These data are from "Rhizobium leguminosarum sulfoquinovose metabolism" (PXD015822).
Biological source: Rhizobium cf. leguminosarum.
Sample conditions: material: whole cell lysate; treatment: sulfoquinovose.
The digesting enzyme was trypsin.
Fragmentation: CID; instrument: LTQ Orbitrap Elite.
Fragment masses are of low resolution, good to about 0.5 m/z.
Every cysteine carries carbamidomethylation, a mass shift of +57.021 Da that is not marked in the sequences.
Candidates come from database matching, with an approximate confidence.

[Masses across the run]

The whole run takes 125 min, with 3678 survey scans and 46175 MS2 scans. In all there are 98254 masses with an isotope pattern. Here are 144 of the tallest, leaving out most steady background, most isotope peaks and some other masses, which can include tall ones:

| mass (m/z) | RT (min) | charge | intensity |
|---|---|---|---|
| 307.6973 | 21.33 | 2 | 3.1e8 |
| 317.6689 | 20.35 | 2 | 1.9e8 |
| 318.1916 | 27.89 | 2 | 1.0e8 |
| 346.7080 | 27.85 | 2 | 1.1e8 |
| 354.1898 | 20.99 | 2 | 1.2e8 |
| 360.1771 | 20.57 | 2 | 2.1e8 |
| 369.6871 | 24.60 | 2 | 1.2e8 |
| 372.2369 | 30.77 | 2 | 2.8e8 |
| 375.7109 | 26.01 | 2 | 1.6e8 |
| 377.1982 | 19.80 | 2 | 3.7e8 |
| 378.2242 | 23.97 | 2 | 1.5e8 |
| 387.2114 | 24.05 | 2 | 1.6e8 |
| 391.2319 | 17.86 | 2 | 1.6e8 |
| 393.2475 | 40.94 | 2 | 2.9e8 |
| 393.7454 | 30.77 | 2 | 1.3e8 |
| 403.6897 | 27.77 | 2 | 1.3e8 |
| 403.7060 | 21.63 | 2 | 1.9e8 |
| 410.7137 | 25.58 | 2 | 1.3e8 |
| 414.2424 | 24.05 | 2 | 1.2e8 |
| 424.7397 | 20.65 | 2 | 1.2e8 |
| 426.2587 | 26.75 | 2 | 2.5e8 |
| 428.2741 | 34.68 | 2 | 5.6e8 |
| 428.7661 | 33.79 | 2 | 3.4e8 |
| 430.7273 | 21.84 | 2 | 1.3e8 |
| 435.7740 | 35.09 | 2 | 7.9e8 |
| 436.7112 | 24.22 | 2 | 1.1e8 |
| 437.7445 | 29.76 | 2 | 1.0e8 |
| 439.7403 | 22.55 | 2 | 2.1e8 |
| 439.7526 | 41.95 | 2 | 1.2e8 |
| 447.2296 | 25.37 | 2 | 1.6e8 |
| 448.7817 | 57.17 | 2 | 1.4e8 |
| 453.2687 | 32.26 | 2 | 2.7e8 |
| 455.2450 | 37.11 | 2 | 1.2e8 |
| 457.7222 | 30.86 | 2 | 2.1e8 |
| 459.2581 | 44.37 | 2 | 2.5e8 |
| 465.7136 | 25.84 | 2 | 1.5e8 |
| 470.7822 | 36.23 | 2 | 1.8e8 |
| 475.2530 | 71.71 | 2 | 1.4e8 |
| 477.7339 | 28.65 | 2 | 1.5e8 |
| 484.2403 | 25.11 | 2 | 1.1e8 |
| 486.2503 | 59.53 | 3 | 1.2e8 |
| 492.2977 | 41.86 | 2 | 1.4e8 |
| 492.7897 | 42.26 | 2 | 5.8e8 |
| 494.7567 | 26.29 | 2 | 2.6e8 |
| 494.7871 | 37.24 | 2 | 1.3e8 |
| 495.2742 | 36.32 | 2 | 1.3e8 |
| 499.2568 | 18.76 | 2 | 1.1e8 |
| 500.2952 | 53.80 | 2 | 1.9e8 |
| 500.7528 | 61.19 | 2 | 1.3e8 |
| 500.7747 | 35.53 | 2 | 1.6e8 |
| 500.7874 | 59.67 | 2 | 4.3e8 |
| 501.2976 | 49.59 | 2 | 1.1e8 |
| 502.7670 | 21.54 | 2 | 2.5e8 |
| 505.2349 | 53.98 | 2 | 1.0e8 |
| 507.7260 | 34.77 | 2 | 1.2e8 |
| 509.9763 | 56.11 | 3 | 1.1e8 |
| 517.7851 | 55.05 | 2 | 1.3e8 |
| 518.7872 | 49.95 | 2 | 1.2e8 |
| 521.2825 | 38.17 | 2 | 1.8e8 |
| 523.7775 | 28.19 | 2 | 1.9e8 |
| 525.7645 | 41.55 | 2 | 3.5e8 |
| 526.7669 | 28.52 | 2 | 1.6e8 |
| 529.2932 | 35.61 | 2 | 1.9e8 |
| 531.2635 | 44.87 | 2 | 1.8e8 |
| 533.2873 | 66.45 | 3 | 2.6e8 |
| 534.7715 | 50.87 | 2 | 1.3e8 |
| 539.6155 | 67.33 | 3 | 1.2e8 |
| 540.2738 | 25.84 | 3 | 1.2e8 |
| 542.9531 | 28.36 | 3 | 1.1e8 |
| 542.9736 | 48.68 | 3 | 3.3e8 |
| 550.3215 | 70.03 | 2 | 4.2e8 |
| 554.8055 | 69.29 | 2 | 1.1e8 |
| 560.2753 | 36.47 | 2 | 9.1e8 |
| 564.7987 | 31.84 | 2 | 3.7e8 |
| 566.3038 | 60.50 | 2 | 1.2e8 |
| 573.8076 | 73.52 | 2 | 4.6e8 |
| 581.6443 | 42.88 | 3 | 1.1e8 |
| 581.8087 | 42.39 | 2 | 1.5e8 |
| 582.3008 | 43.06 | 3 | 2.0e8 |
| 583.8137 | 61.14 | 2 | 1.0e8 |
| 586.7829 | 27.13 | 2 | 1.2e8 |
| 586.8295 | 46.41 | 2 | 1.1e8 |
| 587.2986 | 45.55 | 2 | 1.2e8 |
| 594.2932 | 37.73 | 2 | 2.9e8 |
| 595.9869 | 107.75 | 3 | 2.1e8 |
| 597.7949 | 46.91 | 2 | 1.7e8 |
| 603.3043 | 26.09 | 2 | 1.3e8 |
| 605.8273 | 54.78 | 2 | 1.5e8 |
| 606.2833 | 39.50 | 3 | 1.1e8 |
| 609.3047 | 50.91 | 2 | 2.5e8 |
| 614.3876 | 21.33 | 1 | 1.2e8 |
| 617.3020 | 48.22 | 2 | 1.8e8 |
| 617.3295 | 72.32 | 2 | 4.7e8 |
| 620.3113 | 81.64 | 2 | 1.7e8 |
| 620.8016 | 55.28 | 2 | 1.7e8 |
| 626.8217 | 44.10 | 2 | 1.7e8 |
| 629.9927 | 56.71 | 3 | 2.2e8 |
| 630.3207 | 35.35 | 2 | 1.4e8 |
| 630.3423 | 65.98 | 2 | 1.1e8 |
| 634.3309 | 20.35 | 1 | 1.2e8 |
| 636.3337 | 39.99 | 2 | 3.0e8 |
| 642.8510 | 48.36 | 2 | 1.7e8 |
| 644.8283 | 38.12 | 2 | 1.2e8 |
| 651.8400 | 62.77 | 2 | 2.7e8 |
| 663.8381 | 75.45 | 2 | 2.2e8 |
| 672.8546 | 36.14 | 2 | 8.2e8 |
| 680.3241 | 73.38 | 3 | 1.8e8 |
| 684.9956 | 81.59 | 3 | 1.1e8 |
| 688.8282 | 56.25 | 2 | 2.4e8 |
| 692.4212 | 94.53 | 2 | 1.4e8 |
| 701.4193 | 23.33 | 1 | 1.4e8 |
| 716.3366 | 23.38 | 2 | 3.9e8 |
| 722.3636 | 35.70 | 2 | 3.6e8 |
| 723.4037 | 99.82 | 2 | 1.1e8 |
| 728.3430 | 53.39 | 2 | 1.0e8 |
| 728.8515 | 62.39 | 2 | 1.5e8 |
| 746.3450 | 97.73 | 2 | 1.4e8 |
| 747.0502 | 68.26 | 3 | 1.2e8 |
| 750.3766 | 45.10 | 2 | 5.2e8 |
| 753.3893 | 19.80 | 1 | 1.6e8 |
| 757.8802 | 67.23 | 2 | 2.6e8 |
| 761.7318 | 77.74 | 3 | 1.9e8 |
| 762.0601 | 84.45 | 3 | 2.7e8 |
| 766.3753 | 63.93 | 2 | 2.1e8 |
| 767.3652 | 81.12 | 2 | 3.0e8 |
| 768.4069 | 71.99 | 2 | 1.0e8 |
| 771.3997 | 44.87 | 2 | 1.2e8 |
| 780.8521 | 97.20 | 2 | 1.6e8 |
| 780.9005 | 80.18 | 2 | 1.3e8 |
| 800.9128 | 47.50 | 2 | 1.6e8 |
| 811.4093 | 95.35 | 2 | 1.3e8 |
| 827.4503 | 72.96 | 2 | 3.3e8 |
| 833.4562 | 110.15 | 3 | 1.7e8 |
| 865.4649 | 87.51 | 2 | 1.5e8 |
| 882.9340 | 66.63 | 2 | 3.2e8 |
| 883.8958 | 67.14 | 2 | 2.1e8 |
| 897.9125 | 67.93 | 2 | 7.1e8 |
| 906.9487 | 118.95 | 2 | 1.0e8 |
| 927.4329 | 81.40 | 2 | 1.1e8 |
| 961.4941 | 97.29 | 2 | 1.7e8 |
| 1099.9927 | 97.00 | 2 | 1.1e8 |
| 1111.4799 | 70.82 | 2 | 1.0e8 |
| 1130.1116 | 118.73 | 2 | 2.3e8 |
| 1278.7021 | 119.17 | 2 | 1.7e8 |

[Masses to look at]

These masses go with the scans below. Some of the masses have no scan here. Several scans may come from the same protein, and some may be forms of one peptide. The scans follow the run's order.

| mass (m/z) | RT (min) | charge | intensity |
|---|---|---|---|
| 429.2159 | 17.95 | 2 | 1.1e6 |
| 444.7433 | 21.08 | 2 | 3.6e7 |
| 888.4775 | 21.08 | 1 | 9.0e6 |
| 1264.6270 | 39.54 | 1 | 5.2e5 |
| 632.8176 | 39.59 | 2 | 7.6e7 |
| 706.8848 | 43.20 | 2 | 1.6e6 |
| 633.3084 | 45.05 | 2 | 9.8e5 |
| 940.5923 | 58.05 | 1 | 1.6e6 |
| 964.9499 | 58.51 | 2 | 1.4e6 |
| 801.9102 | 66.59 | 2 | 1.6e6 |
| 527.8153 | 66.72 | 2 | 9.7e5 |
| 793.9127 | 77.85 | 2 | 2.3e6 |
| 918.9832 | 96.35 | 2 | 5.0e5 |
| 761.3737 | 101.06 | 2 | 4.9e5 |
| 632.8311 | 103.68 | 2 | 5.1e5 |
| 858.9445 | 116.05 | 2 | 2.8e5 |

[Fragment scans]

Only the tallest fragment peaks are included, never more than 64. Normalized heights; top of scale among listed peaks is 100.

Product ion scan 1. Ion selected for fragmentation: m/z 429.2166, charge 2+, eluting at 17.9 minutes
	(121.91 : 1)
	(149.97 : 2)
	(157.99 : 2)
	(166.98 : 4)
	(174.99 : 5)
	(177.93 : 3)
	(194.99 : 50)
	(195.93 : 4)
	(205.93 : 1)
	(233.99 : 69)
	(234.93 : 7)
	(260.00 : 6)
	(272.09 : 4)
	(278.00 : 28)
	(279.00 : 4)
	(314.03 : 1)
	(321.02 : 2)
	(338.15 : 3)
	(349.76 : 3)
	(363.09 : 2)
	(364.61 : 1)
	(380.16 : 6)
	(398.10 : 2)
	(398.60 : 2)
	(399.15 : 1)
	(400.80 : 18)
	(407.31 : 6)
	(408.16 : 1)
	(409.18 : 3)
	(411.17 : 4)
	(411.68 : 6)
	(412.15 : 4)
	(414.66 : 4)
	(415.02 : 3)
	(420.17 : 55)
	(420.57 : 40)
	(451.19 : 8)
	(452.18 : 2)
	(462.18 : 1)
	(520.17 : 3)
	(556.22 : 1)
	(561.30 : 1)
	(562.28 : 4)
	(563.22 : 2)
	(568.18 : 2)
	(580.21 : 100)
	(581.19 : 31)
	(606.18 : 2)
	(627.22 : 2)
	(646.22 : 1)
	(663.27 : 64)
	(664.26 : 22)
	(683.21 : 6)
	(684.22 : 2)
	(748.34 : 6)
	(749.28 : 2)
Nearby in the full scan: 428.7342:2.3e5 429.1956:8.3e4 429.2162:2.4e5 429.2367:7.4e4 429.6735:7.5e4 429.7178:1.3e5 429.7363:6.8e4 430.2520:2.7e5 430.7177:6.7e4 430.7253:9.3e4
Proposed peptides:
#1 ETAFHPR (fair, 75%)
Source protein: DUF1989 domain-containing protein (HLI17_01120, A0A7Y2R0C8, Rhizobium laguerreae), if the peptide is right
Assigned peaks: 420.17: prec-H2O++, 683.21: b6+, 174.99: y1+, 272.09: y2+, 409.18: y3+, 627.22: y5+, 684.22: b6+ isotope, 568.18: b5-H2O+

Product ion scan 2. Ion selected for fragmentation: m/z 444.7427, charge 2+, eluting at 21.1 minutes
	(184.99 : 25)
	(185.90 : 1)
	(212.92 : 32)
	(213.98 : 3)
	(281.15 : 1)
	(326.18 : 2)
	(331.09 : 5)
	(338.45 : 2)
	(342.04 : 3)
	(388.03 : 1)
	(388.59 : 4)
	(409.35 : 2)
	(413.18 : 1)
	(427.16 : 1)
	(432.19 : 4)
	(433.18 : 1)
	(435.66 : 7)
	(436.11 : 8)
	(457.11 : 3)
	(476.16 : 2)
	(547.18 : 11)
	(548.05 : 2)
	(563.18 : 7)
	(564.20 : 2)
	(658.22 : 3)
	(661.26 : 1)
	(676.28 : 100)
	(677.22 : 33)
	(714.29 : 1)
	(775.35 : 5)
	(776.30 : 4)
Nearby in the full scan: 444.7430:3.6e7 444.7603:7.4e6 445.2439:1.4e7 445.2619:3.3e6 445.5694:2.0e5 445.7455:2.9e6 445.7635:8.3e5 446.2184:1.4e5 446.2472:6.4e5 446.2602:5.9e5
Proposed peptides:
#1 IVEDTGVR (firm, 99%)
Source protein: Large ribosomal subunit protein bL19 (rplS, A0ABF7QS78, Rhizobium leguminosarum)
Assigned peaks: 676.28: y6+, 677.22: y6+ isotope, 212.92: b2+, 184.99: a2+, 547.18: y5+, 435.66: prec-H2O++, 331.09: y3+, 775.35: y7+, 432.19: y4+, 342.04: b3+, 658.22: y6-H2O+, 457.11: b4+, 548.05: y5+ isotope, 714.29: b7+, 433.18: y4+ isotope

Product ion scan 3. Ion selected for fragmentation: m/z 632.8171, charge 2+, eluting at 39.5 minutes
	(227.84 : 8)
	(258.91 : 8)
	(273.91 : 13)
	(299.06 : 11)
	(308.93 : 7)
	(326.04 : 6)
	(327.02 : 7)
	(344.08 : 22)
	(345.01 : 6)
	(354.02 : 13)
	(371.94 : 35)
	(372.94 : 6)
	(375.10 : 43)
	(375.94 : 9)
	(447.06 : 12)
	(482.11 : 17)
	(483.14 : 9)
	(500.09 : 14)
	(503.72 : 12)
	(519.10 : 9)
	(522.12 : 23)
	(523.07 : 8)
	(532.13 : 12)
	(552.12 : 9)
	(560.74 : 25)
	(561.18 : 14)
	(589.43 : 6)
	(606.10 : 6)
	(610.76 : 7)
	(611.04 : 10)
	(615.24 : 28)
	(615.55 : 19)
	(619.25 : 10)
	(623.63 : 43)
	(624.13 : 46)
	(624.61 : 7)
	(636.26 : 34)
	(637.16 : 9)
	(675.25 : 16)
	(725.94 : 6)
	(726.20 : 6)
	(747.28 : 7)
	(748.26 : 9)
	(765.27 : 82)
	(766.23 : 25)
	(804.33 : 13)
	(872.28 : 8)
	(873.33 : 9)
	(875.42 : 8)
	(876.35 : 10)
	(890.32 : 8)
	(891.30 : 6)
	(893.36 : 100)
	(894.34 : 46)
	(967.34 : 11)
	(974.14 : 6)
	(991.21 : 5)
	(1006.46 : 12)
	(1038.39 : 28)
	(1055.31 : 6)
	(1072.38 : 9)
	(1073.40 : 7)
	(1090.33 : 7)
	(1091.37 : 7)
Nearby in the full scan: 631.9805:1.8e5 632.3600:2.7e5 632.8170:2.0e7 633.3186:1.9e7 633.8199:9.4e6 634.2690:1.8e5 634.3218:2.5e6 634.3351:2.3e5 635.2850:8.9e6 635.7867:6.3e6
Proposed peptides:
#1 SGGGLQENFTVR (firm, 99%)
Source protein: Large ribosomal subunit protein bL19 (rplS, A0ABF7QS78, Rhizobium leguminosarum)
Assigned peaks: 893.36: y7+, 765.27: y6+, 624.13: prec-H2O++, 894.34: y7+ isotope, 375.10: y3+, 371.94: b5+, 636.26: y5+, 560.74: y10++, 766.23: y6+ isotope, 522.12: y4+, 344.08: a5+, 482.11: b6-H2O+, 500.09: b6+, 354.02: b5-H2O+, 503.72: y8++, 1006.46: y8+, 532.13: y9++, 447.06: y7++, 619.25: y5-NH3+, 375.94: y3+ isotope, 1072.38: b11-H2O+, 873.33: b9-NH3+, 637.16: y5+ isotope, 748.26: y6-NH3+, 872.28: b9-H2O+, 523.07: y4+ isotope, 258.91: b4+, 890.32: b9+, 1090.33: b11+, 747.28: y6-H2O+, 372.94: b5+ isotope, 589.43: y11++, 726.20: b8-NH3+, 991.21: b10+

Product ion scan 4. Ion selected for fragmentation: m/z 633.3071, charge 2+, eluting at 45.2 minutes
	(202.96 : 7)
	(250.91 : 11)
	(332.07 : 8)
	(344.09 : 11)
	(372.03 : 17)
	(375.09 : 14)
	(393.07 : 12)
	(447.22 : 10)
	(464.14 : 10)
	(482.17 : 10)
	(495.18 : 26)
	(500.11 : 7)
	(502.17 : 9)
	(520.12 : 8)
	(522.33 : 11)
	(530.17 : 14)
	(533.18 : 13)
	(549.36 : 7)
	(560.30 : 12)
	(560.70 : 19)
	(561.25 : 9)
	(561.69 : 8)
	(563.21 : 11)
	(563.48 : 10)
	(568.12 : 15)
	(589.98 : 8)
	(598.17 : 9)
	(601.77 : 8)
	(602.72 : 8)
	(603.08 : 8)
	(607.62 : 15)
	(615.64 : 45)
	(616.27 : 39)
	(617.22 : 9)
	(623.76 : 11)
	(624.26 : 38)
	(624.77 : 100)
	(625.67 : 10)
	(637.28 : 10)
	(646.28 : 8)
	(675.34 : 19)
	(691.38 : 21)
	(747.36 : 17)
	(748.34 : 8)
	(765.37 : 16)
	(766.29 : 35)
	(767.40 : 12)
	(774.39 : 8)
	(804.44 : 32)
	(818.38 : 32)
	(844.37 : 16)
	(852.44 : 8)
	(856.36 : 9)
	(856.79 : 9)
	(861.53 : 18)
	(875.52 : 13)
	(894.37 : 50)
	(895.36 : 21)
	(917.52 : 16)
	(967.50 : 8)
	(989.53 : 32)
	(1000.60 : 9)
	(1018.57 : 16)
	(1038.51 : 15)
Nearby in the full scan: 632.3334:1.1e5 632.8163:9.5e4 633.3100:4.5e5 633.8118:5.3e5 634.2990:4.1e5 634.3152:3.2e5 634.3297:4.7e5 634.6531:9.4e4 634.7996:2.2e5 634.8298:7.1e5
Relative to scan 3, this peptide measures about 0.98 Da heavier. The peaks in common include that scan's b5+, b6+, y3+ and y4+.
Proposed peptides:
#1 SGGGLQEN(deam)FTVR (firm, 98%)
Source protein: Large ribosomal subunit protein bL19 (rplS, A0ABF7QS78, Rhizobium leguminosarum)
Assigned peaks: 894.37: y7+, 624.26: prec-H2O++, 766.29: y6+, 895.36: y7+ isotope, 372.03: b5+, 375.09: y3+, 767.40: y6+ isotope, 522.33: y4+, 344.09: a5+, 482.17: b6-H2O+, 637.28: y5+, 589.98: y11++, 500.11: b6+

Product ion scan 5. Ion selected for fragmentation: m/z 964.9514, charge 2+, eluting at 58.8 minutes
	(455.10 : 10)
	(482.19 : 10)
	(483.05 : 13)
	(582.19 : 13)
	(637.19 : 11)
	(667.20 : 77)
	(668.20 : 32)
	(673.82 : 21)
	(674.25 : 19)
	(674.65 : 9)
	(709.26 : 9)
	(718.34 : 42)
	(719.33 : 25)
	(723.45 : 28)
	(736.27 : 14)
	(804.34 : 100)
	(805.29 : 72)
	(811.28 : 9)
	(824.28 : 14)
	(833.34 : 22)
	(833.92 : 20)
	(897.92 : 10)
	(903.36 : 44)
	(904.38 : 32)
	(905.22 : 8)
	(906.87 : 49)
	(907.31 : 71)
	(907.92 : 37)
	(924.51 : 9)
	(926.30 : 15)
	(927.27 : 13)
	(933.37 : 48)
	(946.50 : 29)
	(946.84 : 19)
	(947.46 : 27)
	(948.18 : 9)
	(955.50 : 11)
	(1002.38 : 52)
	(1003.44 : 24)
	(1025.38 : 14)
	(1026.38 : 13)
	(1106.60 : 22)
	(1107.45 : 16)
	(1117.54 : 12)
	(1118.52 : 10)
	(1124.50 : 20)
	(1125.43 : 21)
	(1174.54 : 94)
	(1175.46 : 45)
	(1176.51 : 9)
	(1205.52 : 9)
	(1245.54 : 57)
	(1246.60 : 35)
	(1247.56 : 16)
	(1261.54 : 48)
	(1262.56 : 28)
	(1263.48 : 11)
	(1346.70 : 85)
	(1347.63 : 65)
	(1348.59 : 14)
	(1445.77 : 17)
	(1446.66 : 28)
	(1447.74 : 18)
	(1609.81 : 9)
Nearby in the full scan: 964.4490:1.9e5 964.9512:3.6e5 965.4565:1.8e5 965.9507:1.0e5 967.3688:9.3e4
Proposed peptides: unassigned

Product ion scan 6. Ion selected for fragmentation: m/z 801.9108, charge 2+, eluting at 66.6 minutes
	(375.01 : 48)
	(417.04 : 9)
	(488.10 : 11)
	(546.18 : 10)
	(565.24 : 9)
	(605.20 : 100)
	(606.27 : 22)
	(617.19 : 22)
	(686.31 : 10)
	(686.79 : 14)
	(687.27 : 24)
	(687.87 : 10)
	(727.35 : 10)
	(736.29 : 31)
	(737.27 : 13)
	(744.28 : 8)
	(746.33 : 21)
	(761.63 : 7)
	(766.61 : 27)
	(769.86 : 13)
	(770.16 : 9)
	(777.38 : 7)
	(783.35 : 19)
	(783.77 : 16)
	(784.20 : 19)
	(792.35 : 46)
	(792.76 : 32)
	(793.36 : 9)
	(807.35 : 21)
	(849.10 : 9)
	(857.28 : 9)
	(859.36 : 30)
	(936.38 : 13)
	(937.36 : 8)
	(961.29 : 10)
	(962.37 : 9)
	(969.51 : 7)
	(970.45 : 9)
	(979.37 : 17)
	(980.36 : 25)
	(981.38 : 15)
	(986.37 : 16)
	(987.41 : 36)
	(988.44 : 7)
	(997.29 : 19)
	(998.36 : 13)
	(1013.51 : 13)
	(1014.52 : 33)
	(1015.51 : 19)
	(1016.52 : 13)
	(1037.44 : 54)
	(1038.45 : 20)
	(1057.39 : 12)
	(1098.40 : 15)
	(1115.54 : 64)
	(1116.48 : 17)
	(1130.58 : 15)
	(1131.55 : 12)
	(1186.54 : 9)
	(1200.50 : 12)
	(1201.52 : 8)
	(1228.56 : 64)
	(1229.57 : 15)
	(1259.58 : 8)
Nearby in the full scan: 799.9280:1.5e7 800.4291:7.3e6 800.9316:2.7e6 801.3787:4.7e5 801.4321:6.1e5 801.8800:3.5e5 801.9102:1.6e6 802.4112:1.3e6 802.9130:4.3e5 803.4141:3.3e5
Proposed peptides:
#1 M(ox)NIIQQLEAEQAAK (firm, 99%)
Source protein: Large ribosomal subunit protein bL19 (rplS, A0ABF7QS78, Rhizobium leguminosarum)
Assigned peaks: 1115.54: y10+, 1228.56: y11+, 375.01: b3+, 987.41: y9+, 792.76: prec-H2O++, 859.36: y8+, 617.19: y6+, 746.33: y7+, 1116.48: y10+ isotope, 986.37: b8+, 1229.57: y11+ isotope, 1057.39: b9+, 488.10: b4+, 546.18: y5+, 727.35: b6-NH3+, 417.04: y4+, 1186.54: b10+, 857.28: b7+, 744.28: b6+, 988.44: y9+ isotope

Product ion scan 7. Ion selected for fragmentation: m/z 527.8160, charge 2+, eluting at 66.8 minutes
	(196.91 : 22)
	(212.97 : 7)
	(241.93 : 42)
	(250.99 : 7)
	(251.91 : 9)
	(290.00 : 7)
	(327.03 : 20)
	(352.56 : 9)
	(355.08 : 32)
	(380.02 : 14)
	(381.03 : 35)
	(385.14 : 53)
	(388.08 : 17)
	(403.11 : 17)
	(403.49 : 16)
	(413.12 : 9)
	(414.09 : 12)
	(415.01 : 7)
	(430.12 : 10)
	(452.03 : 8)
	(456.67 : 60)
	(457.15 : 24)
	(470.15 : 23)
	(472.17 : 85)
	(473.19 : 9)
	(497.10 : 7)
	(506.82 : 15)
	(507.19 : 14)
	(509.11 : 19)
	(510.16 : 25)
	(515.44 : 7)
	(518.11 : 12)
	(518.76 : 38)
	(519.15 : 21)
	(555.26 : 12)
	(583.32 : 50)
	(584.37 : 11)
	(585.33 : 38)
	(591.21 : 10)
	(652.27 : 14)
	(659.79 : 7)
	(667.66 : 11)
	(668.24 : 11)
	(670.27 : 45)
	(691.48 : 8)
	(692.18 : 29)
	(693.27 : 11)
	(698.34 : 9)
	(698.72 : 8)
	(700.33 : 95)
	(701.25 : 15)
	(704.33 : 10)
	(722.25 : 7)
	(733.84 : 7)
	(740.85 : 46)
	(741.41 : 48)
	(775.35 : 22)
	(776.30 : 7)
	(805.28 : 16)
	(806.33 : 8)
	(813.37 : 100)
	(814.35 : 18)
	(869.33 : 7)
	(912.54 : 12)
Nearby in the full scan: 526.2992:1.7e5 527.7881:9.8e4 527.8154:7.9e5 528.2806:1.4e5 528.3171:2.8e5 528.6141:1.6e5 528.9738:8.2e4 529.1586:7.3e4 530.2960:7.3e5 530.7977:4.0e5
Proposed peptides:
#1 AAVIDLSPLR (firm, 99%)
Source protein: DUF1989 domain-containing protein (HLI17_01120, A0A7Y2R0C8, Rhizobium laguerreae)
Assigned peaks: 813.37: y7+, 700.33: y6+, 472.17: y4+, 456.67: y8++, 385.14: y3+, 583.32: b6+, 670.27: b7+, 241.93: b3+, 518.76: prec-H2O++, 585.33: y5+, 355.08: b4+, 470.15: b5+, 814.35: y7+ isotope, 701.25: y6+ isotope, 652.27: b7-H2O+, 555.26: a6+, 912.54: y8+, 584.37: b6+ isotope, 473.19: y4+ isotope, 452.03: b5-H2O+

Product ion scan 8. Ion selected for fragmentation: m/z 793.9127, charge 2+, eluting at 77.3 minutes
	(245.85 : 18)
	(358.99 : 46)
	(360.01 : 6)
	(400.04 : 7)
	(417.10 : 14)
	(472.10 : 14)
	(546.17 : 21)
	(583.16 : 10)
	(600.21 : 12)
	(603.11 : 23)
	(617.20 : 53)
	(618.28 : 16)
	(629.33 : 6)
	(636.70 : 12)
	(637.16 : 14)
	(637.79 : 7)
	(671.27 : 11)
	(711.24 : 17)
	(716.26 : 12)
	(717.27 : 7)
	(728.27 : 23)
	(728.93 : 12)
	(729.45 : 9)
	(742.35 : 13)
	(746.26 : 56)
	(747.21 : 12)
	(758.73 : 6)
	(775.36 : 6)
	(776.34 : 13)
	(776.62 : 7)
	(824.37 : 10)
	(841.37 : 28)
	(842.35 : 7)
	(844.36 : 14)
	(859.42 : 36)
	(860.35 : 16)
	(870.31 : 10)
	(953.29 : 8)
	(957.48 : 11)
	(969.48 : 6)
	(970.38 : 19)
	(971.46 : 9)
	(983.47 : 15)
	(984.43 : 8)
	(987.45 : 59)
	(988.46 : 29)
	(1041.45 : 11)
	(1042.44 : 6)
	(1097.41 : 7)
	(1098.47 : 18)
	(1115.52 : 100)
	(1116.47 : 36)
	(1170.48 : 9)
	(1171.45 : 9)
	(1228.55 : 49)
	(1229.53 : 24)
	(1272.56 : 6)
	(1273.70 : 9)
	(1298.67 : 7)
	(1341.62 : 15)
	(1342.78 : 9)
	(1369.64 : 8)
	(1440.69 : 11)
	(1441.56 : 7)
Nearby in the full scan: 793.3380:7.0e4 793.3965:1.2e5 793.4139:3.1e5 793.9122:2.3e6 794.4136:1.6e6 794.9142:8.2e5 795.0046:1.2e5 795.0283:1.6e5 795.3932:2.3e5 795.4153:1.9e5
Compared with scan 6, this peptide measures about 16.00 Da lighter. The peaks in common include that scan's y4+, y5+, y6+, y7+, y8+, y9+, y10+ and y11+. Shifted by that mass: scan 6's b3+ to 358.99, b4+ to 472.10, b6+ to 728.27, b7+ to 841.37, b8+ to 970.38.
Proposed peptides:
#1 MNIIQQLEAEQAAK (firm, 99%)
Source protein: Large ribosomal subunit protein bL19 (rplS, A0ABF7QS78, Rhizobium leguminosarum)
Assigned peaks: 1115.52: y10+, 987.45: y9+, 746.26: y7+, 617.20: y6+, 1228.55: y11+, 358.99: b3+, 1116.47: y10+ isotope, 859.42: y8+, 988.46: y9+ isotope, 841.37: b7+, 1229.53: y11+ isotope, 728.27: b6+, 546.17: y5+, 970.38: b8+, 245.85: b2+, 1098.47: y10-NH3+, 711.24: b6-NH3+, 618.28: y6+ isotope, 860.35: y8+ isotope, 1341.62: y12+, 417.10: y4+, 472.10: b4+, 600.21: b5+, 747.21: y7+ isotope, 1440.69: b13+, 1041.45: b9+, 671.27: y12++, 583.16: b5-NH3+, 824.37: b7-NH3+, 971.46: b8+ isotope, 1342.78: y12+ isotope, 1170.48: b10+, 953.29: b8-NH3+, 1369.64: b12+, 1298.67: b11+, 400.04: y4-NH3+, 1097.41: y10-H2O+, 1441.56: b13+ isotope, 1042.44: b9+ isotope, 360.01: b3+ isotope, 969.48: y9-H2O+

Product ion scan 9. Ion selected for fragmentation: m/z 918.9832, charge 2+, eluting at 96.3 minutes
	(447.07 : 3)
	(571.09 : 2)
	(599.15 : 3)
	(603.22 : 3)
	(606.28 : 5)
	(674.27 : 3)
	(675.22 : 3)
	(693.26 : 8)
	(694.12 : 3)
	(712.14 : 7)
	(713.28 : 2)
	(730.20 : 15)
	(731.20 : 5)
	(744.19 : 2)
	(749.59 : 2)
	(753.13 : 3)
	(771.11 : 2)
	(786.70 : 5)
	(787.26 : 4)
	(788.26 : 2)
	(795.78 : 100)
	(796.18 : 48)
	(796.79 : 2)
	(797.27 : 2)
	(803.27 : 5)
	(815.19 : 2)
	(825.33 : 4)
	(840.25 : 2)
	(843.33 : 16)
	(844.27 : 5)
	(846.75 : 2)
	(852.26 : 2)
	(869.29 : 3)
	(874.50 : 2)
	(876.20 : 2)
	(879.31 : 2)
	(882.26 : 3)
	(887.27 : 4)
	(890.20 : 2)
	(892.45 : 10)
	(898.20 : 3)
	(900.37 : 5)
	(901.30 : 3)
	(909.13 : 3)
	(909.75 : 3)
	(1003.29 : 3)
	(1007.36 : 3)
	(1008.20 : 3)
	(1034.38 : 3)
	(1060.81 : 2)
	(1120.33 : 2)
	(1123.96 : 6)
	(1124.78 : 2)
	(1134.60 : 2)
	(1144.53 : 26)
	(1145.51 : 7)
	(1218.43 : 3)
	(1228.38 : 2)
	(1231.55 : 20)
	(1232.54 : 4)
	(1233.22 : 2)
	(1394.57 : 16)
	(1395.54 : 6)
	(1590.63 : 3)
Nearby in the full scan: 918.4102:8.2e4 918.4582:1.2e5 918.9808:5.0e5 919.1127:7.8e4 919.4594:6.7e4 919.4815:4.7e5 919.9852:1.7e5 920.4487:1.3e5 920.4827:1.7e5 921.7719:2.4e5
Proposed peptides:
#1 VFPVYSPMIESVDVVR (good, 90%)
Source protein: Large ribosomal subunit protein bL19 (rplS, A0ABF7QS78, Rhizobium leguminosarum)
Assigned peaks: 795.78: y14++, 1144.53: y10+, 1231.55: y11+, 1394.57: y12+, 693.26: b6+, 1395.54: y12+ isotope, 803.27: y7+, 606.28: b5+, 675.22: b6-H2O+, 674.27: y6+, 1034.38: b9+, 694.12: b6+ isotope

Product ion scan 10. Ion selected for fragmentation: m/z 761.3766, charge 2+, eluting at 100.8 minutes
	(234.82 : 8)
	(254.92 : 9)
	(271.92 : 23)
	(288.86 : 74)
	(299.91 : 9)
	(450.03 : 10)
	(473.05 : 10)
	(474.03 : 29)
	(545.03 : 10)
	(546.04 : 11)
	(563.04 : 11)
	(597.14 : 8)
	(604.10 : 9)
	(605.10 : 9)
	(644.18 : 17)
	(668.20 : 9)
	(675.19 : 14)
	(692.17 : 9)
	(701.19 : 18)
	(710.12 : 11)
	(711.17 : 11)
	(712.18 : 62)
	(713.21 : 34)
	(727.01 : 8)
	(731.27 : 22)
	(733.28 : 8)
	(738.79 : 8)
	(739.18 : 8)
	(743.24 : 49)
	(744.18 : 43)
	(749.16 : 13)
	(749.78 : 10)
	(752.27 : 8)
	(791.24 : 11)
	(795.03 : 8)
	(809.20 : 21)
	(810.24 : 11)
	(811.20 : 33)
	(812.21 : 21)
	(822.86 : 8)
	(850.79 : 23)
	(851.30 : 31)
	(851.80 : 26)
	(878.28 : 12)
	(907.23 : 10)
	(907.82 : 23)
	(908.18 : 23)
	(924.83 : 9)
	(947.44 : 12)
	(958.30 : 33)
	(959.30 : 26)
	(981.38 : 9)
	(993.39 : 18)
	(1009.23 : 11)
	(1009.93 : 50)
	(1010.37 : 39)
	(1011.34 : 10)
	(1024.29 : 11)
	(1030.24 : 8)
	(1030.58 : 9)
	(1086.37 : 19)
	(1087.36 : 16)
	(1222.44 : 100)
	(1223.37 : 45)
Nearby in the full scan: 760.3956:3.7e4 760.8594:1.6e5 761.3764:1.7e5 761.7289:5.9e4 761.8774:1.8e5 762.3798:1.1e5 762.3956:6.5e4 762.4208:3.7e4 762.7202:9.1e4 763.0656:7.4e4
Proposed peptides:
#1 WIGGDDFSGIWLR (firm, 99%)
Source protein: DUF1989 domain-containing protein (HLI17_01120, A0A7Y2R0C8, Rhizobium laguerreae)
Assigned peaks: 1222.44: y11+, 1223.37: y11+ isotope, 474.03: y3+, 271.92: a2+, 731.27: y6+, 993.39: y8+, 644.18: y5+ or b6+, 878.28: b8+ or y7+, 791.24: b7+, 299.91: b2+, 668.20: y12++, 752.27: prec-H2O++, 1030.24: b10-H2O+

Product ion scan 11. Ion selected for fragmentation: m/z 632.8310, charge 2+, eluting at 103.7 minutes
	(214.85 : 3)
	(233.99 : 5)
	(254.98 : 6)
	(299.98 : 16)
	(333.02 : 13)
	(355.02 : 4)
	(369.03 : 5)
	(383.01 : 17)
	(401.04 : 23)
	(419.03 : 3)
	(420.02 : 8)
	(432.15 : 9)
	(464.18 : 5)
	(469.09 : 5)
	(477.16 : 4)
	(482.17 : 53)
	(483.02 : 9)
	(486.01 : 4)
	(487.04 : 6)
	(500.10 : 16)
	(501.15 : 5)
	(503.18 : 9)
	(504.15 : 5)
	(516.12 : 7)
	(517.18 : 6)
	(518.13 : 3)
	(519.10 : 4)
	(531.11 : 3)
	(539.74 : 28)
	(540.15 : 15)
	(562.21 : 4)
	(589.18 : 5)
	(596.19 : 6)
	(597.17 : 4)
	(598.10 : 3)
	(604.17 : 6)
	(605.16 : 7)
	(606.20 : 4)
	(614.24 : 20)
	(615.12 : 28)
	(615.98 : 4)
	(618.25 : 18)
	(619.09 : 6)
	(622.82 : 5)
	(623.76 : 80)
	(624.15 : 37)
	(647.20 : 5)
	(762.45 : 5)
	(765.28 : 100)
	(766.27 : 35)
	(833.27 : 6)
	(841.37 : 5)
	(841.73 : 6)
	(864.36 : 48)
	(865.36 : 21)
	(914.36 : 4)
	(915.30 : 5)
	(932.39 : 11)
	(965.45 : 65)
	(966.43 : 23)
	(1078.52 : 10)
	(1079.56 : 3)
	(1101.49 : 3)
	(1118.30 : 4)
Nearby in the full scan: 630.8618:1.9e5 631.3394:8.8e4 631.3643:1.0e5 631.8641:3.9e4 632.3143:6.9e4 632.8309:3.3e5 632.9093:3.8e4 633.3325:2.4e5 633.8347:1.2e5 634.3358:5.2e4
Proposed peptides:
#1 DALTVFDAVWK (firm, 99%)
Source protein: DUF1989 domain-containing protein (HLI17_01120, A0A7Y2R0C8, Rhizobium laguerreae)
Assigned peaks: 765.28: y6+, 623.76: prec-H2O++, 965.45: y8+, 482.17: b5-H2O+, 864.36: y7+, 766.27: y6+ isotope, 539.74: y9++, 966.43: y8+ isotope, 401.04: b4+, 865.36: y7+ isotope, 618.25: y5+, 383.01: b4-H2O+ or y6++, 299.98: b3+, 500.10: b5+, 333.02: y2+, 932.39: b9+, 1078.52: y9+, 483.02: b5-H2O+ isotope, 432.15: y3+, 503.18: y4+, 833.27: b8+, 619.09: y5+ isotope, 647.20: b6+, 501.15: b5+ isotope, 914.36: b9-H2O+, 1079.56: y9+ isotope

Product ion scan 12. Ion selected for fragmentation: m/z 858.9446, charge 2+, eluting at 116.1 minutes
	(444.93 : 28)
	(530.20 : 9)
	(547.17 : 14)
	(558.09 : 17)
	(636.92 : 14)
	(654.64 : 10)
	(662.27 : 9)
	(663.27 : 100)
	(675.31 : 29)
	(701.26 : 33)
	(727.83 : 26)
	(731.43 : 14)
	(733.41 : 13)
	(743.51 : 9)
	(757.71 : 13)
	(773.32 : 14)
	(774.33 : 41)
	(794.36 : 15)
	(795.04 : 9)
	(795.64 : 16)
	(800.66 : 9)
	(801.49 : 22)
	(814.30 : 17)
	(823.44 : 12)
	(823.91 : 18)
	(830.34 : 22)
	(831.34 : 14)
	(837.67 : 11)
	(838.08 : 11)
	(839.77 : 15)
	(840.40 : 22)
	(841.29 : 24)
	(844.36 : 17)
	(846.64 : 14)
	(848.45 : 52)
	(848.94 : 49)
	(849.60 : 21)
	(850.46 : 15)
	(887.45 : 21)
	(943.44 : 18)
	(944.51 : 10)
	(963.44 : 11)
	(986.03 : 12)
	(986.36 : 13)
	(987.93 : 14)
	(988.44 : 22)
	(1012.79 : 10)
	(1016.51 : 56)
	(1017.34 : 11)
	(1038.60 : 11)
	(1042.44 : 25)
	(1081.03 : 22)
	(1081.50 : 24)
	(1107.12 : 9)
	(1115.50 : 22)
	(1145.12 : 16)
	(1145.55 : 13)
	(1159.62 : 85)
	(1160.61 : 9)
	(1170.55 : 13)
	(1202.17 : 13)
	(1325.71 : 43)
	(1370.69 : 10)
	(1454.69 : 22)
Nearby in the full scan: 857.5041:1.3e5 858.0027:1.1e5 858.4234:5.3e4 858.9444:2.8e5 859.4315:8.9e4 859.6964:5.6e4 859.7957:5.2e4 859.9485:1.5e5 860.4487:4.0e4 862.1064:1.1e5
Proposed peptides:
#1 DFEPLVEIVQDTVGR (firm, 99%)
Source protein: DUF1989 domain-containing protein (HLI17_01120, A0A7Y2R0C8, Rhizobium laguerreae)
Assigned peaks: 663.27: y12++, 1016.51: y9+, 1325.71: y12+, 774.33: y7+, 701.26: b6+, 675.31: y6+, 727.83: y13++, 1042.44: b9+, 1115.50: y10+, 801.49: y14++, 1454.69: y13+, 830.34: b7+, 887.45: y8+, 943.44: b8+, 547.17: y5+, 831.34: b7+ isotope, 1170.55: b10+, 1017.34: y9+ isotope, 944.51: b8+ isotope, 530.20: y5-NH3+

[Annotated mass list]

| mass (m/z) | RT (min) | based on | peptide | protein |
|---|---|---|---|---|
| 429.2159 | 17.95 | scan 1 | ETAFHPR (uncertain) | DUF1989 domain-containing protein (A0A7Y2R0C8), if the peptide is right |
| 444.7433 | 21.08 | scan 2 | IVEDTGVR | rplS |
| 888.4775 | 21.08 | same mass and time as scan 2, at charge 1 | IVEDTGVR | rplS |
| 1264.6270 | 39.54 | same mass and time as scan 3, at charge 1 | SGGGLQENFTVR | rplS |
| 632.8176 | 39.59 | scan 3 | SGGGLQENFTVR | rplS |
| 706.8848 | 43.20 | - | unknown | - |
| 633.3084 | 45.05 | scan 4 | SGGGLQEN(deam)FTVR | rplS |
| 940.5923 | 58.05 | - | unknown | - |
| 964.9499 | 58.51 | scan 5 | unknown | - |
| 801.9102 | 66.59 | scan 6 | M(ox)NIIQQLEAEQAAK | rplS |
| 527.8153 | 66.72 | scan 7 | AAVIDLSPLR | DUF1989 domain-containing protein (A0A7Y2R0C8) |
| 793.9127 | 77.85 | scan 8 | MNIIQQLEAEQAAK | rplS |
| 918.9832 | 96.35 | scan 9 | VFPVYSPMIESVDVVR | rplS |
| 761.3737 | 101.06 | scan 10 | WIGGDDFSGIWLR | DUF1989 domain-containing protein (A0A7Y2R0C8) |
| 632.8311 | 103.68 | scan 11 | DALTVFDAVWK | DUF1989 domain-containing protein (A0A7Y2R0C8) |
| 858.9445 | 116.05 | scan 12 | DFEPLVEIVQDTVGR | DUF1989 domain-containing protein (A0A7Y2R0C8) |

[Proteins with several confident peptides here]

- Scans 2, 3, 4, 6, 8 and 9: 4 peptides of Large ribosomal subunit protein bL19 (rplS, A0ABF7QS78, Rhizobium leguminosarum). These scans cover residues 1-14, 55-66, 77-92 and 114-121 of its 183 residues.
- Scans 7, 10, 11 and 12: 4 peptides of DUF1989 domain-containing protein (HLI17_01120, A0A7Y2R0C8, Rhizobium laguerreae). These scans cover residues 265-279, 454-463, 520-532 and 620-630 of its 789 residues. Scan 1 may belong here too.